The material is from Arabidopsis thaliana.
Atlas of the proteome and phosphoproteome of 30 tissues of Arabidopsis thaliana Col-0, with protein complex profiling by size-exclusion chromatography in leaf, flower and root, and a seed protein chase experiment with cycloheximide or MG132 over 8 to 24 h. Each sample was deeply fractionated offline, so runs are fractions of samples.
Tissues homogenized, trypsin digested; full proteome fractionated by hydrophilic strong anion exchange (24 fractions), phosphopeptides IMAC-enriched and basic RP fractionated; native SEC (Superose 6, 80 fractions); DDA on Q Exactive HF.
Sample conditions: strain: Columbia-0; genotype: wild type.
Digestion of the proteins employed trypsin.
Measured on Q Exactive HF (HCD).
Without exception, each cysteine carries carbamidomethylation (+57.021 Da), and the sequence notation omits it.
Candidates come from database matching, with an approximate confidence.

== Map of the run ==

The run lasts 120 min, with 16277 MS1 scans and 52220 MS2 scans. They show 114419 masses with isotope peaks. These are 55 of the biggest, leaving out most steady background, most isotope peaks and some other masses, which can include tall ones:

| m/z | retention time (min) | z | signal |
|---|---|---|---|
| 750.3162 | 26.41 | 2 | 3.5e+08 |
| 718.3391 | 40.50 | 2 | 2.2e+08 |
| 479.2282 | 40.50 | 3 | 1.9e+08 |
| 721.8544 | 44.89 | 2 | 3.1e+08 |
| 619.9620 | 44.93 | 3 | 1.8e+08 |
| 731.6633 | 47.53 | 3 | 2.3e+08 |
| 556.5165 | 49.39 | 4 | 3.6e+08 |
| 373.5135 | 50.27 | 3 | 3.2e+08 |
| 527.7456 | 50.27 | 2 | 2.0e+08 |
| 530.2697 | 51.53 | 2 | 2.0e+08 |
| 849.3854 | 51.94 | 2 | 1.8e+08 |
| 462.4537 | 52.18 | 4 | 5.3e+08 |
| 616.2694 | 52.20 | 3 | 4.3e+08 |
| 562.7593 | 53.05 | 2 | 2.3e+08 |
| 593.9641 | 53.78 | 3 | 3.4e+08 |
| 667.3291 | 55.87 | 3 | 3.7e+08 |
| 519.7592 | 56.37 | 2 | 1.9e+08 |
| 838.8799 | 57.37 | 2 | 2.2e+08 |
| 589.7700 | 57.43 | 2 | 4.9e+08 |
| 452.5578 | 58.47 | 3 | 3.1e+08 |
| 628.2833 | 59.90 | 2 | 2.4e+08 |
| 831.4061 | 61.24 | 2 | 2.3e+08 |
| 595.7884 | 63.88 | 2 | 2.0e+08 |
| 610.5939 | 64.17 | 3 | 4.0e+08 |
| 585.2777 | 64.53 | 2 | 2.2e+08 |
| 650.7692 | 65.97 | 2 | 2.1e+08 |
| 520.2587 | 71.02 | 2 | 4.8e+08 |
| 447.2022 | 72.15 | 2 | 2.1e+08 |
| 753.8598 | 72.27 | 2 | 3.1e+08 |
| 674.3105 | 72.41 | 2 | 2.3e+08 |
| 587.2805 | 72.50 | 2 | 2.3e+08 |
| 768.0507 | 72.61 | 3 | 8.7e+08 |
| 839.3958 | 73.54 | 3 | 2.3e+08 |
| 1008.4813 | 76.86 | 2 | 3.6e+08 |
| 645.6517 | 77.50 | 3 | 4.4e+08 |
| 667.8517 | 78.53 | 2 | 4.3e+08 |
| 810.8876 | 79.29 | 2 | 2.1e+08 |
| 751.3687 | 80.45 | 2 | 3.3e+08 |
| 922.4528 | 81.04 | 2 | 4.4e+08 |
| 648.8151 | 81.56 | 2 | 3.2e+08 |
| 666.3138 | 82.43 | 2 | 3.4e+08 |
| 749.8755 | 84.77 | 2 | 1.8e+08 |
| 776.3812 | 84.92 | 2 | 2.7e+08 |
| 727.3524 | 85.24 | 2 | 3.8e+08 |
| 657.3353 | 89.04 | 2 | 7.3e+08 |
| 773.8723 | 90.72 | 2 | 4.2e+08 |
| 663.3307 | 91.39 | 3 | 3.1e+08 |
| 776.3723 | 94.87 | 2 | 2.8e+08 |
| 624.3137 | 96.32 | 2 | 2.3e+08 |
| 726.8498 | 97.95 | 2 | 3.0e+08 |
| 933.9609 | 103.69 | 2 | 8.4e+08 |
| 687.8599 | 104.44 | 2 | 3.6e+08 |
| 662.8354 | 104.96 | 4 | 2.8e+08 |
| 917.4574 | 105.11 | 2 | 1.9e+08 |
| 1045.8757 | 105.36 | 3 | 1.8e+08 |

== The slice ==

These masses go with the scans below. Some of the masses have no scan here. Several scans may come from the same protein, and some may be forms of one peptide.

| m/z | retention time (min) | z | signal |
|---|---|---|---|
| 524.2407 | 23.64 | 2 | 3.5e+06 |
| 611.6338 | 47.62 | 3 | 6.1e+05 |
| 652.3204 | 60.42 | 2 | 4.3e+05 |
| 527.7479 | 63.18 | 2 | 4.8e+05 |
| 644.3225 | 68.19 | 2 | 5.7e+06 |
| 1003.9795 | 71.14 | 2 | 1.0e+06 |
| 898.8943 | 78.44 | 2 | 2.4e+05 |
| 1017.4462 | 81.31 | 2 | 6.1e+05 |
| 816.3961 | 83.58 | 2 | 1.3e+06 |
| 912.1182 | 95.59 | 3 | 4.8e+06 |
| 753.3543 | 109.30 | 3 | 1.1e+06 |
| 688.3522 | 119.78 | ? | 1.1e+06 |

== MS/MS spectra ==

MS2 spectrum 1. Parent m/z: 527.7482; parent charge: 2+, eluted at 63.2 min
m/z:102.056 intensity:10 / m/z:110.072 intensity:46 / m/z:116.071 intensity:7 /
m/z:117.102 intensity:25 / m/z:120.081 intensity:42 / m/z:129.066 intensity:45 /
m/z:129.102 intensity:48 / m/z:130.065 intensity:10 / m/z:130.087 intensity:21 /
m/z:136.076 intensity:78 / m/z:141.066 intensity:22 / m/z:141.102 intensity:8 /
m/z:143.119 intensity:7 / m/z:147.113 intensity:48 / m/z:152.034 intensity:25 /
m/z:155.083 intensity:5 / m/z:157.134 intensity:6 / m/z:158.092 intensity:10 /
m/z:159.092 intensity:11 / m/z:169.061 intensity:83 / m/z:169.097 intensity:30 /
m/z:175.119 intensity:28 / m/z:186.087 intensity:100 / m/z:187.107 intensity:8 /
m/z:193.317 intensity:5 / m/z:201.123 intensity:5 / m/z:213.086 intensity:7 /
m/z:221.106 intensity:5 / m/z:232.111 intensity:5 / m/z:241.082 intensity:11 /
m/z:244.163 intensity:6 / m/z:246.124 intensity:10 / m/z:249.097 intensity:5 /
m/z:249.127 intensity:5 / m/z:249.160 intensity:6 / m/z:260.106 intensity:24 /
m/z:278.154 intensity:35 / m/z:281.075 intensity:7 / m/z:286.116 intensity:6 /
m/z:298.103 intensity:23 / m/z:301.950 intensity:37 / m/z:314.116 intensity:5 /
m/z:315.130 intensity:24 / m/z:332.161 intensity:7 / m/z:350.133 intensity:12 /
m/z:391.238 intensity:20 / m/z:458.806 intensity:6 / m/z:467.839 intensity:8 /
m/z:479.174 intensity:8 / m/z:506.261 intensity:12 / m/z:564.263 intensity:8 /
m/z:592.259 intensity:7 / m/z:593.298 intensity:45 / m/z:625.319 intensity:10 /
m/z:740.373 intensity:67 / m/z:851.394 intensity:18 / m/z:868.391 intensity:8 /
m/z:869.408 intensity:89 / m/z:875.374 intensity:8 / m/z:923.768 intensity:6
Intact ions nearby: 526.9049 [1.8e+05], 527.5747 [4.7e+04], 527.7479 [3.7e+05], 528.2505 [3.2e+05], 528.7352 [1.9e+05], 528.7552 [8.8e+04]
ID: GQEFSDIMK
Match probability: 99%
Other possibilities: none
From: Profilin-4 (PRF4, Q38904)
Ions assigned: 102.056 is immonium E; 120.081 is immonium F; 129.102 is y1-18; 130.087 is y1-17; 147.113 is y1; 158.092 is a2; 169.061 is b2-17; 186.087 is b2; 278.154 is y2; 298.103 is b3-17; 315.130 is b3; 350.133 is internal FSD; 391.238 is y3; 506.261 is y4; 593.298 is y5; 740.373 is y6; 851.394 is y7-18; 869.408 is y7

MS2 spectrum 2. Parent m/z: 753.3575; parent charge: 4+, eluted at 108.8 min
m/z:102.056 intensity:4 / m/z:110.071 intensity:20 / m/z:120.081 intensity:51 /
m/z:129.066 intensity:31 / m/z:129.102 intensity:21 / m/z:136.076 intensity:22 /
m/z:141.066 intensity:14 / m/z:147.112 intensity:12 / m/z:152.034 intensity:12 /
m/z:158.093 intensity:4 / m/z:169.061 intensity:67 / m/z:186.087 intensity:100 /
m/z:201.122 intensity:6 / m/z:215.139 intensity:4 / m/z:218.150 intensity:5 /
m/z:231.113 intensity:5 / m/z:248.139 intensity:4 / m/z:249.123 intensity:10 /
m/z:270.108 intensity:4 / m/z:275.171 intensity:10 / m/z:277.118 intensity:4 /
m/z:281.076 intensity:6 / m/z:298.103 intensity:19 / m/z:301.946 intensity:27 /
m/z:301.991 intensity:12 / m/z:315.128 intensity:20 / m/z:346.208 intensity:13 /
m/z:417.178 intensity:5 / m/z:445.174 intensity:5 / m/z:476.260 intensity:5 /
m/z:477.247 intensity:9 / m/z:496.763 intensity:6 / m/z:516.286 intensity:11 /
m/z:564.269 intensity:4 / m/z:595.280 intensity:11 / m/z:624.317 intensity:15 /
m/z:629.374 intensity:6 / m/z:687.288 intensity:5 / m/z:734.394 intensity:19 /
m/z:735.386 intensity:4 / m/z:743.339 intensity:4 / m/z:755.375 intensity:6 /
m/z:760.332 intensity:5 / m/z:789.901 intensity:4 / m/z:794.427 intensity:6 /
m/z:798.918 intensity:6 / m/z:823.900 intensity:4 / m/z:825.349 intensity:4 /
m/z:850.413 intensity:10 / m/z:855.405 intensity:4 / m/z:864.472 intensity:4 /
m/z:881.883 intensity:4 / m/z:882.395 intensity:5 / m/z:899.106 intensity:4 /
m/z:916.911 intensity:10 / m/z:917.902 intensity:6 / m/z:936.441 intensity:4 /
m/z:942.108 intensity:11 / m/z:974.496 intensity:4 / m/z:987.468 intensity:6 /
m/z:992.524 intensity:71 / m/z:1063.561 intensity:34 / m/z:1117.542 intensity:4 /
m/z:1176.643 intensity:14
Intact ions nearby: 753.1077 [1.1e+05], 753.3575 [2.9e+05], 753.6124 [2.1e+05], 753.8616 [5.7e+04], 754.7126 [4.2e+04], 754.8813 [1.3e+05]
ID: GQEFSDIMKDFDEPGHLAPTGLFMAGAK picked at isotope +1
Match probability: 99%
Other possibilities: none
From: Profilin-4 (PRF4, Q38904)
Ions assigned: 102.056 is immonium E; 110.071 is immonium H; 120.081 is immonium F; 129.066 is internal AG; 129.102 is y1-18; 147.112 is y1; 158.093 is a2; 169.061 is b2-17; 186.087 is b2; 201.122 is y2-17; 218.150 is y2; 249.123 is internal EF-28; 275.171 is y3; 277.118 is internal EF; 298.103 is b3-17; 315.128 is b3; 346.208 is y4; 445.174 is b4-17; 476.260 is internal PGHLA; 477.247 is y5; 496.763 is y10^2+; 624.317 is y6; 734.394 is y15^2+; 789.901 is y16-18^2+; 794.427 is y8; 798.918 is y16^2+; 899.106 is y25^3+; 942.108 is y26^3+; 974.496 is y10-18; 987.468 is y19^2+; 992.524 is y10; 1063.561 is y11; 1176.643 is y12

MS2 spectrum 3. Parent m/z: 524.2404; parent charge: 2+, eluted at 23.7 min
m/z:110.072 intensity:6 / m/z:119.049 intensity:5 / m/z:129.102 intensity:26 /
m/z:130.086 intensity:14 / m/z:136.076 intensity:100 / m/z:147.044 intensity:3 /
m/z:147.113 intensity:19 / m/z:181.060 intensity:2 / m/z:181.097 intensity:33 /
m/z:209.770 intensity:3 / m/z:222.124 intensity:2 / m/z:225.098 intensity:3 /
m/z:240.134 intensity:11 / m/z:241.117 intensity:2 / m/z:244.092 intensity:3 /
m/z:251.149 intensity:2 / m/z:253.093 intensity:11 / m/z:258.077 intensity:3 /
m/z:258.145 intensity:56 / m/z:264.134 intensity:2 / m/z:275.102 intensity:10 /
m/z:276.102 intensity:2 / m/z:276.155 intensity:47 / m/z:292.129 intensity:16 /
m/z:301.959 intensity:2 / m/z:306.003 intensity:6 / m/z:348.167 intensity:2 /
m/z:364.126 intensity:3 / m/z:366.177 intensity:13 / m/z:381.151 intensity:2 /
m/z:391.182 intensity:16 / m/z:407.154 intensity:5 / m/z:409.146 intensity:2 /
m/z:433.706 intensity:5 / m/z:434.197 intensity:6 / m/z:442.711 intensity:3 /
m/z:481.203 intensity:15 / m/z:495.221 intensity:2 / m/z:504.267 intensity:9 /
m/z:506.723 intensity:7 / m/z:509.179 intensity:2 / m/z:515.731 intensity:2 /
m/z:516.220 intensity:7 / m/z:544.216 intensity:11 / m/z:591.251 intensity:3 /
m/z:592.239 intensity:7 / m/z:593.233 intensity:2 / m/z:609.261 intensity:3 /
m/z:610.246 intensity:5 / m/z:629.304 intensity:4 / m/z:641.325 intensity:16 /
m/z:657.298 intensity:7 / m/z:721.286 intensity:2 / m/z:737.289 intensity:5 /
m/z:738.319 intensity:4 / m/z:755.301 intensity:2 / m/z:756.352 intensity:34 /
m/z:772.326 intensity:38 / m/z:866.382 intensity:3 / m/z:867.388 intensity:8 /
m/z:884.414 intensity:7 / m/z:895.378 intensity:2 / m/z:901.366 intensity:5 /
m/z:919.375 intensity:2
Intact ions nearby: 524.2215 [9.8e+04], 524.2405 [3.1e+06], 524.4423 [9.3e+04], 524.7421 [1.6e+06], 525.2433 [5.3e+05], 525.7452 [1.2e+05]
ID: YQDHIDEK
Match probability: 99%
Other possibilities: none
From: Reticulon-like protein B11 (RTNLB11, Q9LT71)
Ions assigned: 110.072 is immonium H; 129.102 is y1-18; 130.086 is y1-17; 136.076 is immonium Y; 147.113 is y1; 225.098 is internal DH-28; 244.092 is internal QD; 251.149 is internal HI; 253.093 is internal DH; 258.145 is y2-18; 264.134 is a2; 275.102 is b2-17; 276.155 is y2; 292.129 is b2; 366.177 is internal DHI; 381.151 is internal QDH; 391.182 is y3; 407.154 is b3; 433.706 is y7-18^2+; 434.197 is y7-17^2+; 442.711 is y7^2+; 481.203 is internal DHID; 495.221 is internal HIDE; 504.267 is y4; 515.731 is parent-17^2+; 516.220 is a4; 544.216 is b4; 629.304 is a5; 641.325 is y5; 657.298 is b5; 755.301 is b6-17; 756.352 is y6; 772.326 is b6; 867.388 is y7-17; 884.414 is y7; 901.366 is b7

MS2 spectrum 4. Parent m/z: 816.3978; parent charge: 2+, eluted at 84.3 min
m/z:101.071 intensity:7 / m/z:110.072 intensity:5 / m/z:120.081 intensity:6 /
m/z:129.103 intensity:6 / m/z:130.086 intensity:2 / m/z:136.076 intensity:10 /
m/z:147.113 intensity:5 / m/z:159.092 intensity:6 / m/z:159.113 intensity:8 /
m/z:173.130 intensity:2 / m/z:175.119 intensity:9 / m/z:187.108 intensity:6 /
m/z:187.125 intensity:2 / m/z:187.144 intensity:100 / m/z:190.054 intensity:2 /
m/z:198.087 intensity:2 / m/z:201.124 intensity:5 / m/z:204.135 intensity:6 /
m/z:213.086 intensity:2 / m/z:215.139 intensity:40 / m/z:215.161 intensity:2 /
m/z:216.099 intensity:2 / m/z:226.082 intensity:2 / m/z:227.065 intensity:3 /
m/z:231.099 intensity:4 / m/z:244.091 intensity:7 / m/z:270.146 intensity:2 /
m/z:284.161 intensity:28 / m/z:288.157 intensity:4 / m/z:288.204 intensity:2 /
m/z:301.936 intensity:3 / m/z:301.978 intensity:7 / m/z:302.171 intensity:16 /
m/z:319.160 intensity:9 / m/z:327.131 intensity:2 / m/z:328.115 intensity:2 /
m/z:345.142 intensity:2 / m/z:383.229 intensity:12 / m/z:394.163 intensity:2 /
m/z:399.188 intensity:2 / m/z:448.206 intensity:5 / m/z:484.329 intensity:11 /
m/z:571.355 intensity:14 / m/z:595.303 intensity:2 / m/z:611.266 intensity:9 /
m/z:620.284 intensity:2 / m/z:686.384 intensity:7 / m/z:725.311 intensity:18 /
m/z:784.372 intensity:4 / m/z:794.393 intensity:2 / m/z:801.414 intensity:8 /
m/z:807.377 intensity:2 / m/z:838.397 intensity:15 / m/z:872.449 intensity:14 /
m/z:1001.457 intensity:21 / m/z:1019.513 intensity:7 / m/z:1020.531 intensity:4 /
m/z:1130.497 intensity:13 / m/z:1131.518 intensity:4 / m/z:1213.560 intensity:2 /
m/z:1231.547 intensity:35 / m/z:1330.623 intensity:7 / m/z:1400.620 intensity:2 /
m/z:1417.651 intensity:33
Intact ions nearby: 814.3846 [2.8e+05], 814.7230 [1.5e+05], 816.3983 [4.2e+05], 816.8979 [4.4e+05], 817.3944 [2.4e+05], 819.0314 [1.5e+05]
ID: TISVTEYLNYEDGK
Match probability: 99%
Other possibilities: none
From: Methionine--tRNA ligase, cytoplasmic (At4g13780, Q9SVN5)
Ions assigned: 129.103 is y1-18; 130.086 is y1-17; 136.076 is immonium Y; 147.113 is y1; 173.130 is internal IS-28; 187.108 is y2-17; 187.144 is a2; 201.124 is internal IS; 204.135 is y2; 213.086 is internal TE-18; 215.139 is b2; 231.099 is internal TE; 270.146 is internal SVT-18; 284.161 is b3-18; 288.157 is internal SVT; 302.171 is b3; 319.160 is y3; 383.229 is b4-18; 394.163 is internal TEY; 448.206 is y4; 611.266 is y5; 725.311 is y6; 794.393 is b7; 838.397 is y7; 1001.457 is y8; 1130.497 is y9; 1231.547 is y10; 1330.623 is y11; 1400.620 is y12-17; 1417.651 is y12

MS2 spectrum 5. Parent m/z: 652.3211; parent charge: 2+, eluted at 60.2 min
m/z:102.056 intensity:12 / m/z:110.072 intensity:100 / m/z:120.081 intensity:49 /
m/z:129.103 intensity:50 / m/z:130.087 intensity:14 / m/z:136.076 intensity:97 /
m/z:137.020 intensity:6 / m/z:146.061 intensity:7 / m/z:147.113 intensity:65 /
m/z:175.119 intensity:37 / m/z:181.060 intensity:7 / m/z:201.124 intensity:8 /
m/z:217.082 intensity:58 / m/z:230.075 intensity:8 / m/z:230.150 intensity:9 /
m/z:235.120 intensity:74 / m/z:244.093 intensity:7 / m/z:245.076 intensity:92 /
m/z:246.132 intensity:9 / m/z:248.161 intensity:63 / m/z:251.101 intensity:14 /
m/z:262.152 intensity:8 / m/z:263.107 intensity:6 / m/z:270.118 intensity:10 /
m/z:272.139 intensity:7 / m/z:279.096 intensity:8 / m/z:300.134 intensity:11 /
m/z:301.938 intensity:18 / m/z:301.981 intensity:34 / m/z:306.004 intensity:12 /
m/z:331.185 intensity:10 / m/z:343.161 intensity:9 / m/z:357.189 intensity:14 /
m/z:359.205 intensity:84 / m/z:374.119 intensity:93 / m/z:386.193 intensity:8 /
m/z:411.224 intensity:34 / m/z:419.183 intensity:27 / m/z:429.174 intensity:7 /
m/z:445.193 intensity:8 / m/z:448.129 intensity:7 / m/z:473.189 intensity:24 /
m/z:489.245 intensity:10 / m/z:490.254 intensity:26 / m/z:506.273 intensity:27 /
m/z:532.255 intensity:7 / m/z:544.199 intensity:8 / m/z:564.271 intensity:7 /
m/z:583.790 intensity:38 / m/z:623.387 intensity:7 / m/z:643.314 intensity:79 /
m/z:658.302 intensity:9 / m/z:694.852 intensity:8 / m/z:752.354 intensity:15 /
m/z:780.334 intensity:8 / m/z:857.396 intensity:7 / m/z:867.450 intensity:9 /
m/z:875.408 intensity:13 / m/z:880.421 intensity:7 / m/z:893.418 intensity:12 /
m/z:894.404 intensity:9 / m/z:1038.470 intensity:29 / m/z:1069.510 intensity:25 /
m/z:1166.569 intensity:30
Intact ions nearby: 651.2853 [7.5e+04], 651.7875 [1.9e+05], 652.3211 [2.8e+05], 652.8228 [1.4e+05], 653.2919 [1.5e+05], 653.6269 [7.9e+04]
ID: HPW(+15.99)EDVLYTK
Match probability: 90%
Other possibilities: none
From: ATP-citrate synthase beta chain protein 2 (ACLB-2, Q9FGX1) (or a close relative)
Ions assigned: 102.056 is immonium E; 110.072 is immonium H; 129.103 is y1-18; 130.087 is y1-17; 136.076 is immonium Y; 147.113 is y1; 217.082 is internal ED-28; 230.150 is y2-18; 235.120 is b2; 245.076 is internal ED; 248.161 is y2; 272.139 is internal PW(+15.99)-28; 300.134 is internal PW(+15.99); 411.224 is y3; 419.183 is b3-18; 583.790 is y9^2+; 623.387 is y5; 643.314 is parent-18^2+; 780.334 is b6; 867.450 is y7; 875.408 is b7-18; 893.418 is b7; 1038.470 is b8-18; 1069.510 is y8; 1166.569 is y9

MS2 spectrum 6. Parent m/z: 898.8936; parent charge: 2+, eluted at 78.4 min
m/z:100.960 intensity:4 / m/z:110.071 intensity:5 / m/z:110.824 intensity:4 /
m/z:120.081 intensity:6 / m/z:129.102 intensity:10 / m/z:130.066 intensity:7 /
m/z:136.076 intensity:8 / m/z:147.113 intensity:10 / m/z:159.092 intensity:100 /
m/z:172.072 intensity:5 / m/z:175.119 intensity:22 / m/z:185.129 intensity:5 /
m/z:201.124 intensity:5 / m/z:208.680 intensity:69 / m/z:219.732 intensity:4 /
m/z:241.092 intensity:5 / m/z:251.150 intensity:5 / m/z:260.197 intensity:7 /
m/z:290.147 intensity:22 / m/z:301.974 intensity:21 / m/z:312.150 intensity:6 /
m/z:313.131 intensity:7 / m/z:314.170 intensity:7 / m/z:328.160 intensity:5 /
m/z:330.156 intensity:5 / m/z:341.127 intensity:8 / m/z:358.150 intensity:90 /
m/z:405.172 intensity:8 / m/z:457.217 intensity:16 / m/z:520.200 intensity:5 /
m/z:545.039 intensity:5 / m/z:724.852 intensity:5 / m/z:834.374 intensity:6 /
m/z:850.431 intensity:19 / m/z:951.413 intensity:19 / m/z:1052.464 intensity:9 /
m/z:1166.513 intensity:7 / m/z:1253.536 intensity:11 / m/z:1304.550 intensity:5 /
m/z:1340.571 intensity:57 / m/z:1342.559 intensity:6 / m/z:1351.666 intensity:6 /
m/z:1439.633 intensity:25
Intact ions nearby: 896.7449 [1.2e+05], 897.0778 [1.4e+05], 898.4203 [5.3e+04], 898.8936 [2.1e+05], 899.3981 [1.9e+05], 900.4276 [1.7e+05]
ID: NGWVSSNTGNFLDDDR
Match probability: 99%
Other possibilities: none
From: Probable leucine-rich repeat receptor-like serine/threonine-protein kinase At3g14840 (LRR-RLK, C0LGN2)
Ions assigned: 120.081 is immonium F; 159.092 is immonium W; 172.072 is b2; 175.119 is y1; 290.147 is y2; 330.156 is a3; 341.127 is b3-17; 358.150 is b3; 405.172 is y3; 457.217 is b4; 520.200 is y4; 951.413 is y8; 1052.464 is y9; 1166.513 is y10; 1253.536 is y11; 1340.571 is y12; 1439.633 is y13

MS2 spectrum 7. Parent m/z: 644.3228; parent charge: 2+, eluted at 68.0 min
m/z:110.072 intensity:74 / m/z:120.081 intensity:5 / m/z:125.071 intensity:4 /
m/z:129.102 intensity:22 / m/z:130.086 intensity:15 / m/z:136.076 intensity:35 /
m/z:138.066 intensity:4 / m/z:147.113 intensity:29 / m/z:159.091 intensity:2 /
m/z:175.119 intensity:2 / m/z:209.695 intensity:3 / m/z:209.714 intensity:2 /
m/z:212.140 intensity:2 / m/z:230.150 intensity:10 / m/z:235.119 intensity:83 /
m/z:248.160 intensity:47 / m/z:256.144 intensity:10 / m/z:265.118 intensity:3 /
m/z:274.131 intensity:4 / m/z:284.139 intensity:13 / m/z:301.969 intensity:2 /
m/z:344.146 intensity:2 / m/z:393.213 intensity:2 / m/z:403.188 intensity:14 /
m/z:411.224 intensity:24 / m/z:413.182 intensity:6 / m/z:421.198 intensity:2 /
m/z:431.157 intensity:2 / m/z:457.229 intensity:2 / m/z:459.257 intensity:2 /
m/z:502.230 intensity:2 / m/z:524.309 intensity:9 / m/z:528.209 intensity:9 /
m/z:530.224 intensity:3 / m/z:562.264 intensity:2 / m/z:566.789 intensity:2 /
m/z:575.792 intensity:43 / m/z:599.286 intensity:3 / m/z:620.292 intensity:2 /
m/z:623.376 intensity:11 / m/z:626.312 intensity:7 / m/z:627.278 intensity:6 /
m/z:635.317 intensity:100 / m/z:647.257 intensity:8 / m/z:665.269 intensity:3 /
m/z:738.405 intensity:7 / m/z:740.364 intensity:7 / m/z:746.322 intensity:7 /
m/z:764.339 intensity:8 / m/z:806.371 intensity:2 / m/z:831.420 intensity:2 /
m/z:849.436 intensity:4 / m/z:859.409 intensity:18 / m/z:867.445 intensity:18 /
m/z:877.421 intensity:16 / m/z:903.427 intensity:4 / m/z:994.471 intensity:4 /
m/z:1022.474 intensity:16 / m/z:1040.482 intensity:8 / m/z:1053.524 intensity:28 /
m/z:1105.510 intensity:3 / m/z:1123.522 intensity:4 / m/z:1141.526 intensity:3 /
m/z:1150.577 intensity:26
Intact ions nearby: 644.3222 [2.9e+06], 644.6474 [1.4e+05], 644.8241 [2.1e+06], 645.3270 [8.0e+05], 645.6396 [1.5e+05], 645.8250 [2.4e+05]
Compared with scan 5, this peptide measures about 16.00 Da lighter. The peaks in common include scan 5's b2, y1, y2, y3, y5 and y7. Moved by the same mass, divided by the ion's charge: that scan's b6 to 764.339, b7 to 877.421, y8 to 1053.524, y9 to 1150.577, y9^2+ to 575.792.
ID: HPWEDVLYTK
Match probability: 99%
Other possibilities: none
From: ATP-citrate synthase beta chain protein 2 (ACLB-2, Q9FGX1) (or a close relative)
Ions assigned: 110.072 is immonium H; 129.102 is y1-18; 130.086 is y1-17; 136.076 is immonium Y; 147.113 is y1; 159.091 is immonium W; 230.150 is y2-18; 235.119 is b2; 248.160 is y2; 256.144 is internal PW-28; 265.118 is internal YT; 284.139 is internal PW; 344.146 is internal EDV; 393.213 is y3-18; 403.188 is b3-18; 411.224 is y3; 413.182 is internal PWE; 421.198 is b3; 431.157 is internal WED; 457.229 is internal EDVL; 524.309 is y4; 528.209 is internal PWED; 530.224 is internal WEDV; 562.264 is b9-18^2+; 566.789 is y9-18^2+; 575.792 is y9^2+; 623.376 is y5; 627.278 is internal PWEDV; 635.317 is parent-18^2+; 647.257 is b5-18; 665.269 is b5; 738.405 is y6; 740.364 is internal PWEDVL; 746.322 is b6-18; 764.339 is b6; 849.436 is y7-18; 859.409 is b7-18; 867.445 is y7; 877.421 is b7; 1022.474 is b8-18; 1040.482 is b8; 1053.524 is y8; 1123.522 is b9-18; 1141.526 is b9; 1150.577 is y9

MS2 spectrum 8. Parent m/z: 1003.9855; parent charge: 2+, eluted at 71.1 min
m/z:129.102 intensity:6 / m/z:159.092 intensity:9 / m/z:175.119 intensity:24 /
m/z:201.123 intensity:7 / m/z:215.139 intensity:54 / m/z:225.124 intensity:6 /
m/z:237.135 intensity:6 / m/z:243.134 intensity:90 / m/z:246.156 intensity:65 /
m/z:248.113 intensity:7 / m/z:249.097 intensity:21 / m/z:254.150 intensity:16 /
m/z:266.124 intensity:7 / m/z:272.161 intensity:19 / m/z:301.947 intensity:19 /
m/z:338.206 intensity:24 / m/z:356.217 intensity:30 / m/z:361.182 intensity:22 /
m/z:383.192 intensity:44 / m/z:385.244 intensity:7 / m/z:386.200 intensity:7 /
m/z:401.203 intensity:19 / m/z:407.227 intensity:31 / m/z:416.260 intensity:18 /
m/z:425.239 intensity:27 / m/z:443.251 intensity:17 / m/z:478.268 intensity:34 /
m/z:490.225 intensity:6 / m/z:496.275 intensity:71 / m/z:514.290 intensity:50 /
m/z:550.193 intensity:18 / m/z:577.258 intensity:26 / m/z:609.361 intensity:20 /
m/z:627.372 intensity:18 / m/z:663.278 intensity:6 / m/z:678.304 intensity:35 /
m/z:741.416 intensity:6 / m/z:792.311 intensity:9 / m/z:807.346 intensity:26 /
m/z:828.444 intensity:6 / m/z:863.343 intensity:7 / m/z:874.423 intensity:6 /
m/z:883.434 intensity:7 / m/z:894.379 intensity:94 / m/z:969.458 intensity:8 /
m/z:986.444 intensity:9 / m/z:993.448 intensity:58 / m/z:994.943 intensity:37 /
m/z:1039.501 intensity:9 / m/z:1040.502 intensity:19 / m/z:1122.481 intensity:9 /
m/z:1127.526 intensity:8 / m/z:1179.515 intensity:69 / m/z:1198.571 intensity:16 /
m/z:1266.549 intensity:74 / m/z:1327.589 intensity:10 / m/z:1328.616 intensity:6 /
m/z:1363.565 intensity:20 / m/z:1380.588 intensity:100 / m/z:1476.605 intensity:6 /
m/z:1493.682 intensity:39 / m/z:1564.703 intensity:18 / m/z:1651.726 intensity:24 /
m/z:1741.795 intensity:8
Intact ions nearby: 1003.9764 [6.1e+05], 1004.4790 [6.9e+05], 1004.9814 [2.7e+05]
ID: EILSALNSGEVSETSEDAR
Match probability: 90%
Other possibilities: none
From: Phosphatidylinositol 4-phosphate 5-kinase 9 (PIP5K9, Q8L850)
Ions assigned: 175.119 is y1; 201.123 is internal LS; 215.139 is a2; 225.124 is b2-18; 243.134 is b2; 246.156 is y2; 254.150 is internal LSA-18; 272.161 is internal LSA; 338.206 is b3-18; 356.217 is b3; 361.182 is y3; 385.244 is internal ILSA; 425.239 is b4-18; 443.251 is b4; 490.225 is y4; 496.275 is b5-18; 514.290 is b5; 577.258 is y5; 609.361 is b6-18; 627.372 is b6; 678.304 is y6; 741.416 is b7; 807.346 is y7; 828.444 is b8; 894.379 is y8; 993.448 is y9; 1122.481 is y10; 1179.515 is y11; 1266.549 is y12; 1363.565 is y13-17; 1380.588 is y13; 1493.682 is y14; 1564.703 is y15; 1651.726 is y16

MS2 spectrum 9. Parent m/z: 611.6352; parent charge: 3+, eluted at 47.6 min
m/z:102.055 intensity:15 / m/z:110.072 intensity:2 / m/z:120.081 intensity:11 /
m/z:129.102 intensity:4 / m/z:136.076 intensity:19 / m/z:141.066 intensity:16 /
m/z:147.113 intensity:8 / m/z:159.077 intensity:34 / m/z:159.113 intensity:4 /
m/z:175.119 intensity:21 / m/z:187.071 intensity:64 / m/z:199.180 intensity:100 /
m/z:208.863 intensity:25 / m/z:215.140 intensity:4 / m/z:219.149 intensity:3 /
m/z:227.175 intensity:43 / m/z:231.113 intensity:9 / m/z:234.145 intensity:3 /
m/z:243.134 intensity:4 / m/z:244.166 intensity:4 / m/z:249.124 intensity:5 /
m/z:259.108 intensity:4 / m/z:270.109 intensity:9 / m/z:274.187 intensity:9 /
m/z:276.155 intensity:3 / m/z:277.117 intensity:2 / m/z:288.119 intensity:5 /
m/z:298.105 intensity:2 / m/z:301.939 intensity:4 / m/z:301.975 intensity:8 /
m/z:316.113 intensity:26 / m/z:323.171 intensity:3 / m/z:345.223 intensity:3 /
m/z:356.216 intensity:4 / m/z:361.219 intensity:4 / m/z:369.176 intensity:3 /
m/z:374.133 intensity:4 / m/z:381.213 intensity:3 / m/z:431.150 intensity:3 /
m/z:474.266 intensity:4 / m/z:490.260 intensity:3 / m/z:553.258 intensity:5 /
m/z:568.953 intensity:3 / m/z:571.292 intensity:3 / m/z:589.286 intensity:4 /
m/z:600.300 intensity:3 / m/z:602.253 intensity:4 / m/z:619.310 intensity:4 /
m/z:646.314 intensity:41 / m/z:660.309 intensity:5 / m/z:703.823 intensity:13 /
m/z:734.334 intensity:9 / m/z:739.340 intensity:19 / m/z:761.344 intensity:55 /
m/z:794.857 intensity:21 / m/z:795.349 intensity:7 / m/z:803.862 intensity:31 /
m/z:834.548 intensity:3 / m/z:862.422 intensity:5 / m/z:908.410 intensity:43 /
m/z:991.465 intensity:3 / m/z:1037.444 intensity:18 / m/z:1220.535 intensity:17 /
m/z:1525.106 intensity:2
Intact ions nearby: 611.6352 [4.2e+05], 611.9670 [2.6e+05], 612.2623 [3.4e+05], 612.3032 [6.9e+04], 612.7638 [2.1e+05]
ID: LLEASVN(+0.98)NEKDEESVR
Match probability: 95%
Other possibilities: none
From: Probable leucine-rich repeat receptor-like serine/threonine-protein kinase At3g14840 (LRR-RLK, C0LGN2)
Ions assigned: 102.055 is immonium E; 175.119 is y1; 199.180 is a2; 227.175 is b2; 270.109 is internal EAS-18; 274.187 is y2; 288.119 is internal EAS; 356.216 is b3; 361.219 is y3; 490.260 is y4; 553.258 is y9^2+; 602.253 is y10-17^2+; 619.310 is y5; 660.309 is y11^2+; 703.823 is y12^2+; 734.334 is y6; 739.340 is y13^2+; 794.857 is y14-18^2+; 795.349 is y14-17^2+; 803.862 is y14^2+; 862.422 is y7; 991.465 is y8; 1220.535 is y10

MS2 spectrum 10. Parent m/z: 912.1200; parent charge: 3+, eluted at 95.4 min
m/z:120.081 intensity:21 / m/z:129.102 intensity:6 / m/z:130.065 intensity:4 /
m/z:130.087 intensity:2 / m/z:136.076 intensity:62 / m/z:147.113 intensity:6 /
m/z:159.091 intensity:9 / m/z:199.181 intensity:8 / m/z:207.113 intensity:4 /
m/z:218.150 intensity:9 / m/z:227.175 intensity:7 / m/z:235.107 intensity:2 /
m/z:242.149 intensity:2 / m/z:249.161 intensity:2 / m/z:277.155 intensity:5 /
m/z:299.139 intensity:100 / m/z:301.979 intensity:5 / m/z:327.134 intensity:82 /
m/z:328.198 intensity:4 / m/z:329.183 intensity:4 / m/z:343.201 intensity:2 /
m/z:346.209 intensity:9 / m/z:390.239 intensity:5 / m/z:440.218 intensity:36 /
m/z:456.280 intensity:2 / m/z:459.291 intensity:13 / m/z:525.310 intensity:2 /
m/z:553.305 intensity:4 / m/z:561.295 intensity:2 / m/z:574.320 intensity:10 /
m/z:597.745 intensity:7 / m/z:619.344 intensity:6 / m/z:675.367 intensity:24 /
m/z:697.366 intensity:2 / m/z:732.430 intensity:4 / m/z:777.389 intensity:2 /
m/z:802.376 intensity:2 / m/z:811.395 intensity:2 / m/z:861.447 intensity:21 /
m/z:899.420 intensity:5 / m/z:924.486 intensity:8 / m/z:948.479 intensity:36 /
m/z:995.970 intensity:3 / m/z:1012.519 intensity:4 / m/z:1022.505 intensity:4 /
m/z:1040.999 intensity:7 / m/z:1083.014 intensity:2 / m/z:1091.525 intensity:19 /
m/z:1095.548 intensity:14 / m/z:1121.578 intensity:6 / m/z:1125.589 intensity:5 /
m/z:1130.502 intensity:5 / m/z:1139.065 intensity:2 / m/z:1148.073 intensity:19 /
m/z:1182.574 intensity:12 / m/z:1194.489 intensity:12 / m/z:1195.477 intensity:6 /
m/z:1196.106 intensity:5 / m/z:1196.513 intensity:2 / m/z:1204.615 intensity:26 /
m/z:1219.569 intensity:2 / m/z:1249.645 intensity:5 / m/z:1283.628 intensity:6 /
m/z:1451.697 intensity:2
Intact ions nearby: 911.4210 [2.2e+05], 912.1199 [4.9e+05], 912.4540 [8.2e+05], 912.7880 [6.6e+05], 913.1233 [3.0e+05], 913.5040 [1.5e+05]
ID: YYLLTNRPEVSDTSFSWTDLQAK
Match probability: 99%
Other possibilities: none
From: Methionine--tRNA ligase, cytoplasmic (At4g13780, Q9SVN5)
Ions assigned: 120.081 is immonium F; 129.102 is y1-18; 130.087 is y1-17; 136.076 is immonium Y; 147.113 is y1; 159.091 is immonium W; 199.181 is internal LL-28; 207.113 is internal SF-28; 218.150 is y2; 227.175 is internal LL; 235.107 is internal SF; 242.149 is internal LQ; 249.161 is internal YL-28; 277.155 is internal YL; 299.139 is a2; 327.134 is b2; 328.198 is y3-18; 329.183 is y3-17; 346.209 is y3; 390.239 is internal YLL; 440.218 is b3; 459.291 is y4; 525.310 is a4; 553.305 is b4; 574.320 is y5; 675.367 is y6; 811.395 is b14-18^2+; 861.447 is y7; 924.486 is b7; 948.479 is y8; 1040.999 is y18^2+; 1083.014 is y19-17^2+; 1091.525 is y19^2+; 1095.548 is y9; 1139.065 is y20-18^2+; 1148.073 is y20^2+; 1182.574 is y10; 1196.106 is y21-17^2+; 1204.615 is y21^2+; 1283.628 is y11

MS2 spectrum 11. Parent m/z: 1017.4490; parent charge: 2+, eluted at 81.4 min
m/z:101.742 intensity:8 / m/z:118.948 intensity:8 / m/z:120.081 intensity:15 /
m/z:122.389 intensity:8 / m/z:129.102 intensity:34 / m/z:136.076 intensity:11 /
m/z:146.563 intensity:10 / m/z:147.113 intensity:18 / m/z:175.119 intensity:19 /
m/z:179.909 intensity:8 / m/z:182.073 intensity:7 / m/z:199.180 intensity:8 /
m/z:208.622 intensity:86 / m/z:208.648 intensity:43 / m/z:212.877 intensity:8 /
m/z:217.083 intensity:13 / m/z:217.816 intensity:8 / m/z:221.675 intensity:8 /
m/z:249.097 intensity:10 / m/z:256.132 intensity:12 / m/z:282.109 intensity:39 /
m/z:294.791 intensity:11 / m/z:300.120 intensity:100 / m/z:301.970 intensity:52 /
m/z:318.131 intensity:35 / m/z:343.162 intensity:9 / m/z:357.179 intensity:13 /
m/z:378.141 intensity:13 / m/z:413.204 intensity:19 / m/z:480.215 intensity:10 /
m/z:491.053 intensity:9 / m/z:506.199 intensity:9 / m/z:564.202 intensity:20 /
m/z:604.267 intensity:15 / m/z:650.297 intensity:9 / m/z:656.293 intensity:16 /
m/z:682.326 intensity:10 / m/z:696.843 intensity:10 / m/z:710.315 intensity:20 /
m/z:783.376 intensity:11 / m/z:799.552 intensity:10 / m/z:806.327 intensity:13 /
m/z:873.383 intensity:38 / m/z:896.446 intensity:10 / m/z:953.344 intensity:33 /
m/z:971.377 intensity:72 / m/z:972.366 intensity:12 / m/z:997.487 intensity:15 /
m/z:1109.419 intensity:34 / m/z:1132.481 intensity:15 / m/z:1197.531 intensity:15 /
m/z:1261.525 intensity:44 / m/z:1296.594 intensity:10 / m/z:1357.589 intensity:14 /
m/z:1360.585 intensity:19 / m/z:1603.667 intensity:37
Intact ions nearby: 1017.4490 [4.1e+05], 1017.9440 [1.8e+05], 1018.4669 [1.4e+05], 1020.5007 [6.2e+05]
ID: unidentified

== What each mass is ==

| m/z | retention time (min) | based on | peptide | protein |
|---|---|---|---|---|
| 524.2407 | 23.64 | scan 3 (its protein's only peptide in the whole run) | YQDHIDEK | RTNLB11 (rests on one peptide) |
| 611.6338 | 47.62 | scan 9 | LLEASVN(+0.98)NEKDEESVR | LRR-RLK |
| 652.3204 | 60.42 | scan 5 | HPW(+15.99)EDVLYTK | ACLB-2 (or a close relative) |
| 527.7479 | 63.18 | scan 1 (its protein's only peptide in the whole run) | GQEFSDIMK | PRF4 (rests on one peptide) |
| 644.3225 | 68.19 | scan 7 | HPWEDVLYTK | ACLB-2 (or a close relative) |
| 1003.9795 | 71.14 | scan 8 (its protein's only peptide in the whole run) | EILSALNSGEVSETSEDAR | PIP5K9 (rests on one peptide) |
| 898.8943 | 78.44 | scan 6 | NGWVSSNTGNFLDDDR | LRR-RLK |
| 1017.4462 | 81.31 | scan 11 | no label | - |
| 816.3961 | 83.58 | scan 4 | TISVTEYLNYEDGK | At4g13780 |
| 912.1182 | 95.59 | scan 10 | YYLLTNRPEVSDTSFSWTDLQAK | At4g13780 |
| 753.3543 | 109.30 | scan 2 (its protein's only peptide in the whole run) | GQEFSDIMKDFDEPGHLAPTGLFMAGAK picked at isotope +1 | PRF4 (rests on one peptide) |
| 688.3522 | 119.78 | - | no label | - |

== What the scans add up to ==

- Scans 1 and 2: 2 peptides of Profilin-4 (PRF4, Q38904). These scans cover residues 47-74 of its 134 residues.
- Scans 4 and 10: 2 peptides of Methionine--tRNA ligase, cytoplasmic (At4g13780, Q9SVN5). These scans cover residues 335-348 and 374-396 of its 797 residues.
- Scans 6 and 9: 2 peptides of Probable leucine-rich repeat receptor-like serine/threonine-protein kinase At3g14840 (LRR-RLK, C0LGN2). These scans cover residues 436-451 and 954-969 of its 1020 residues.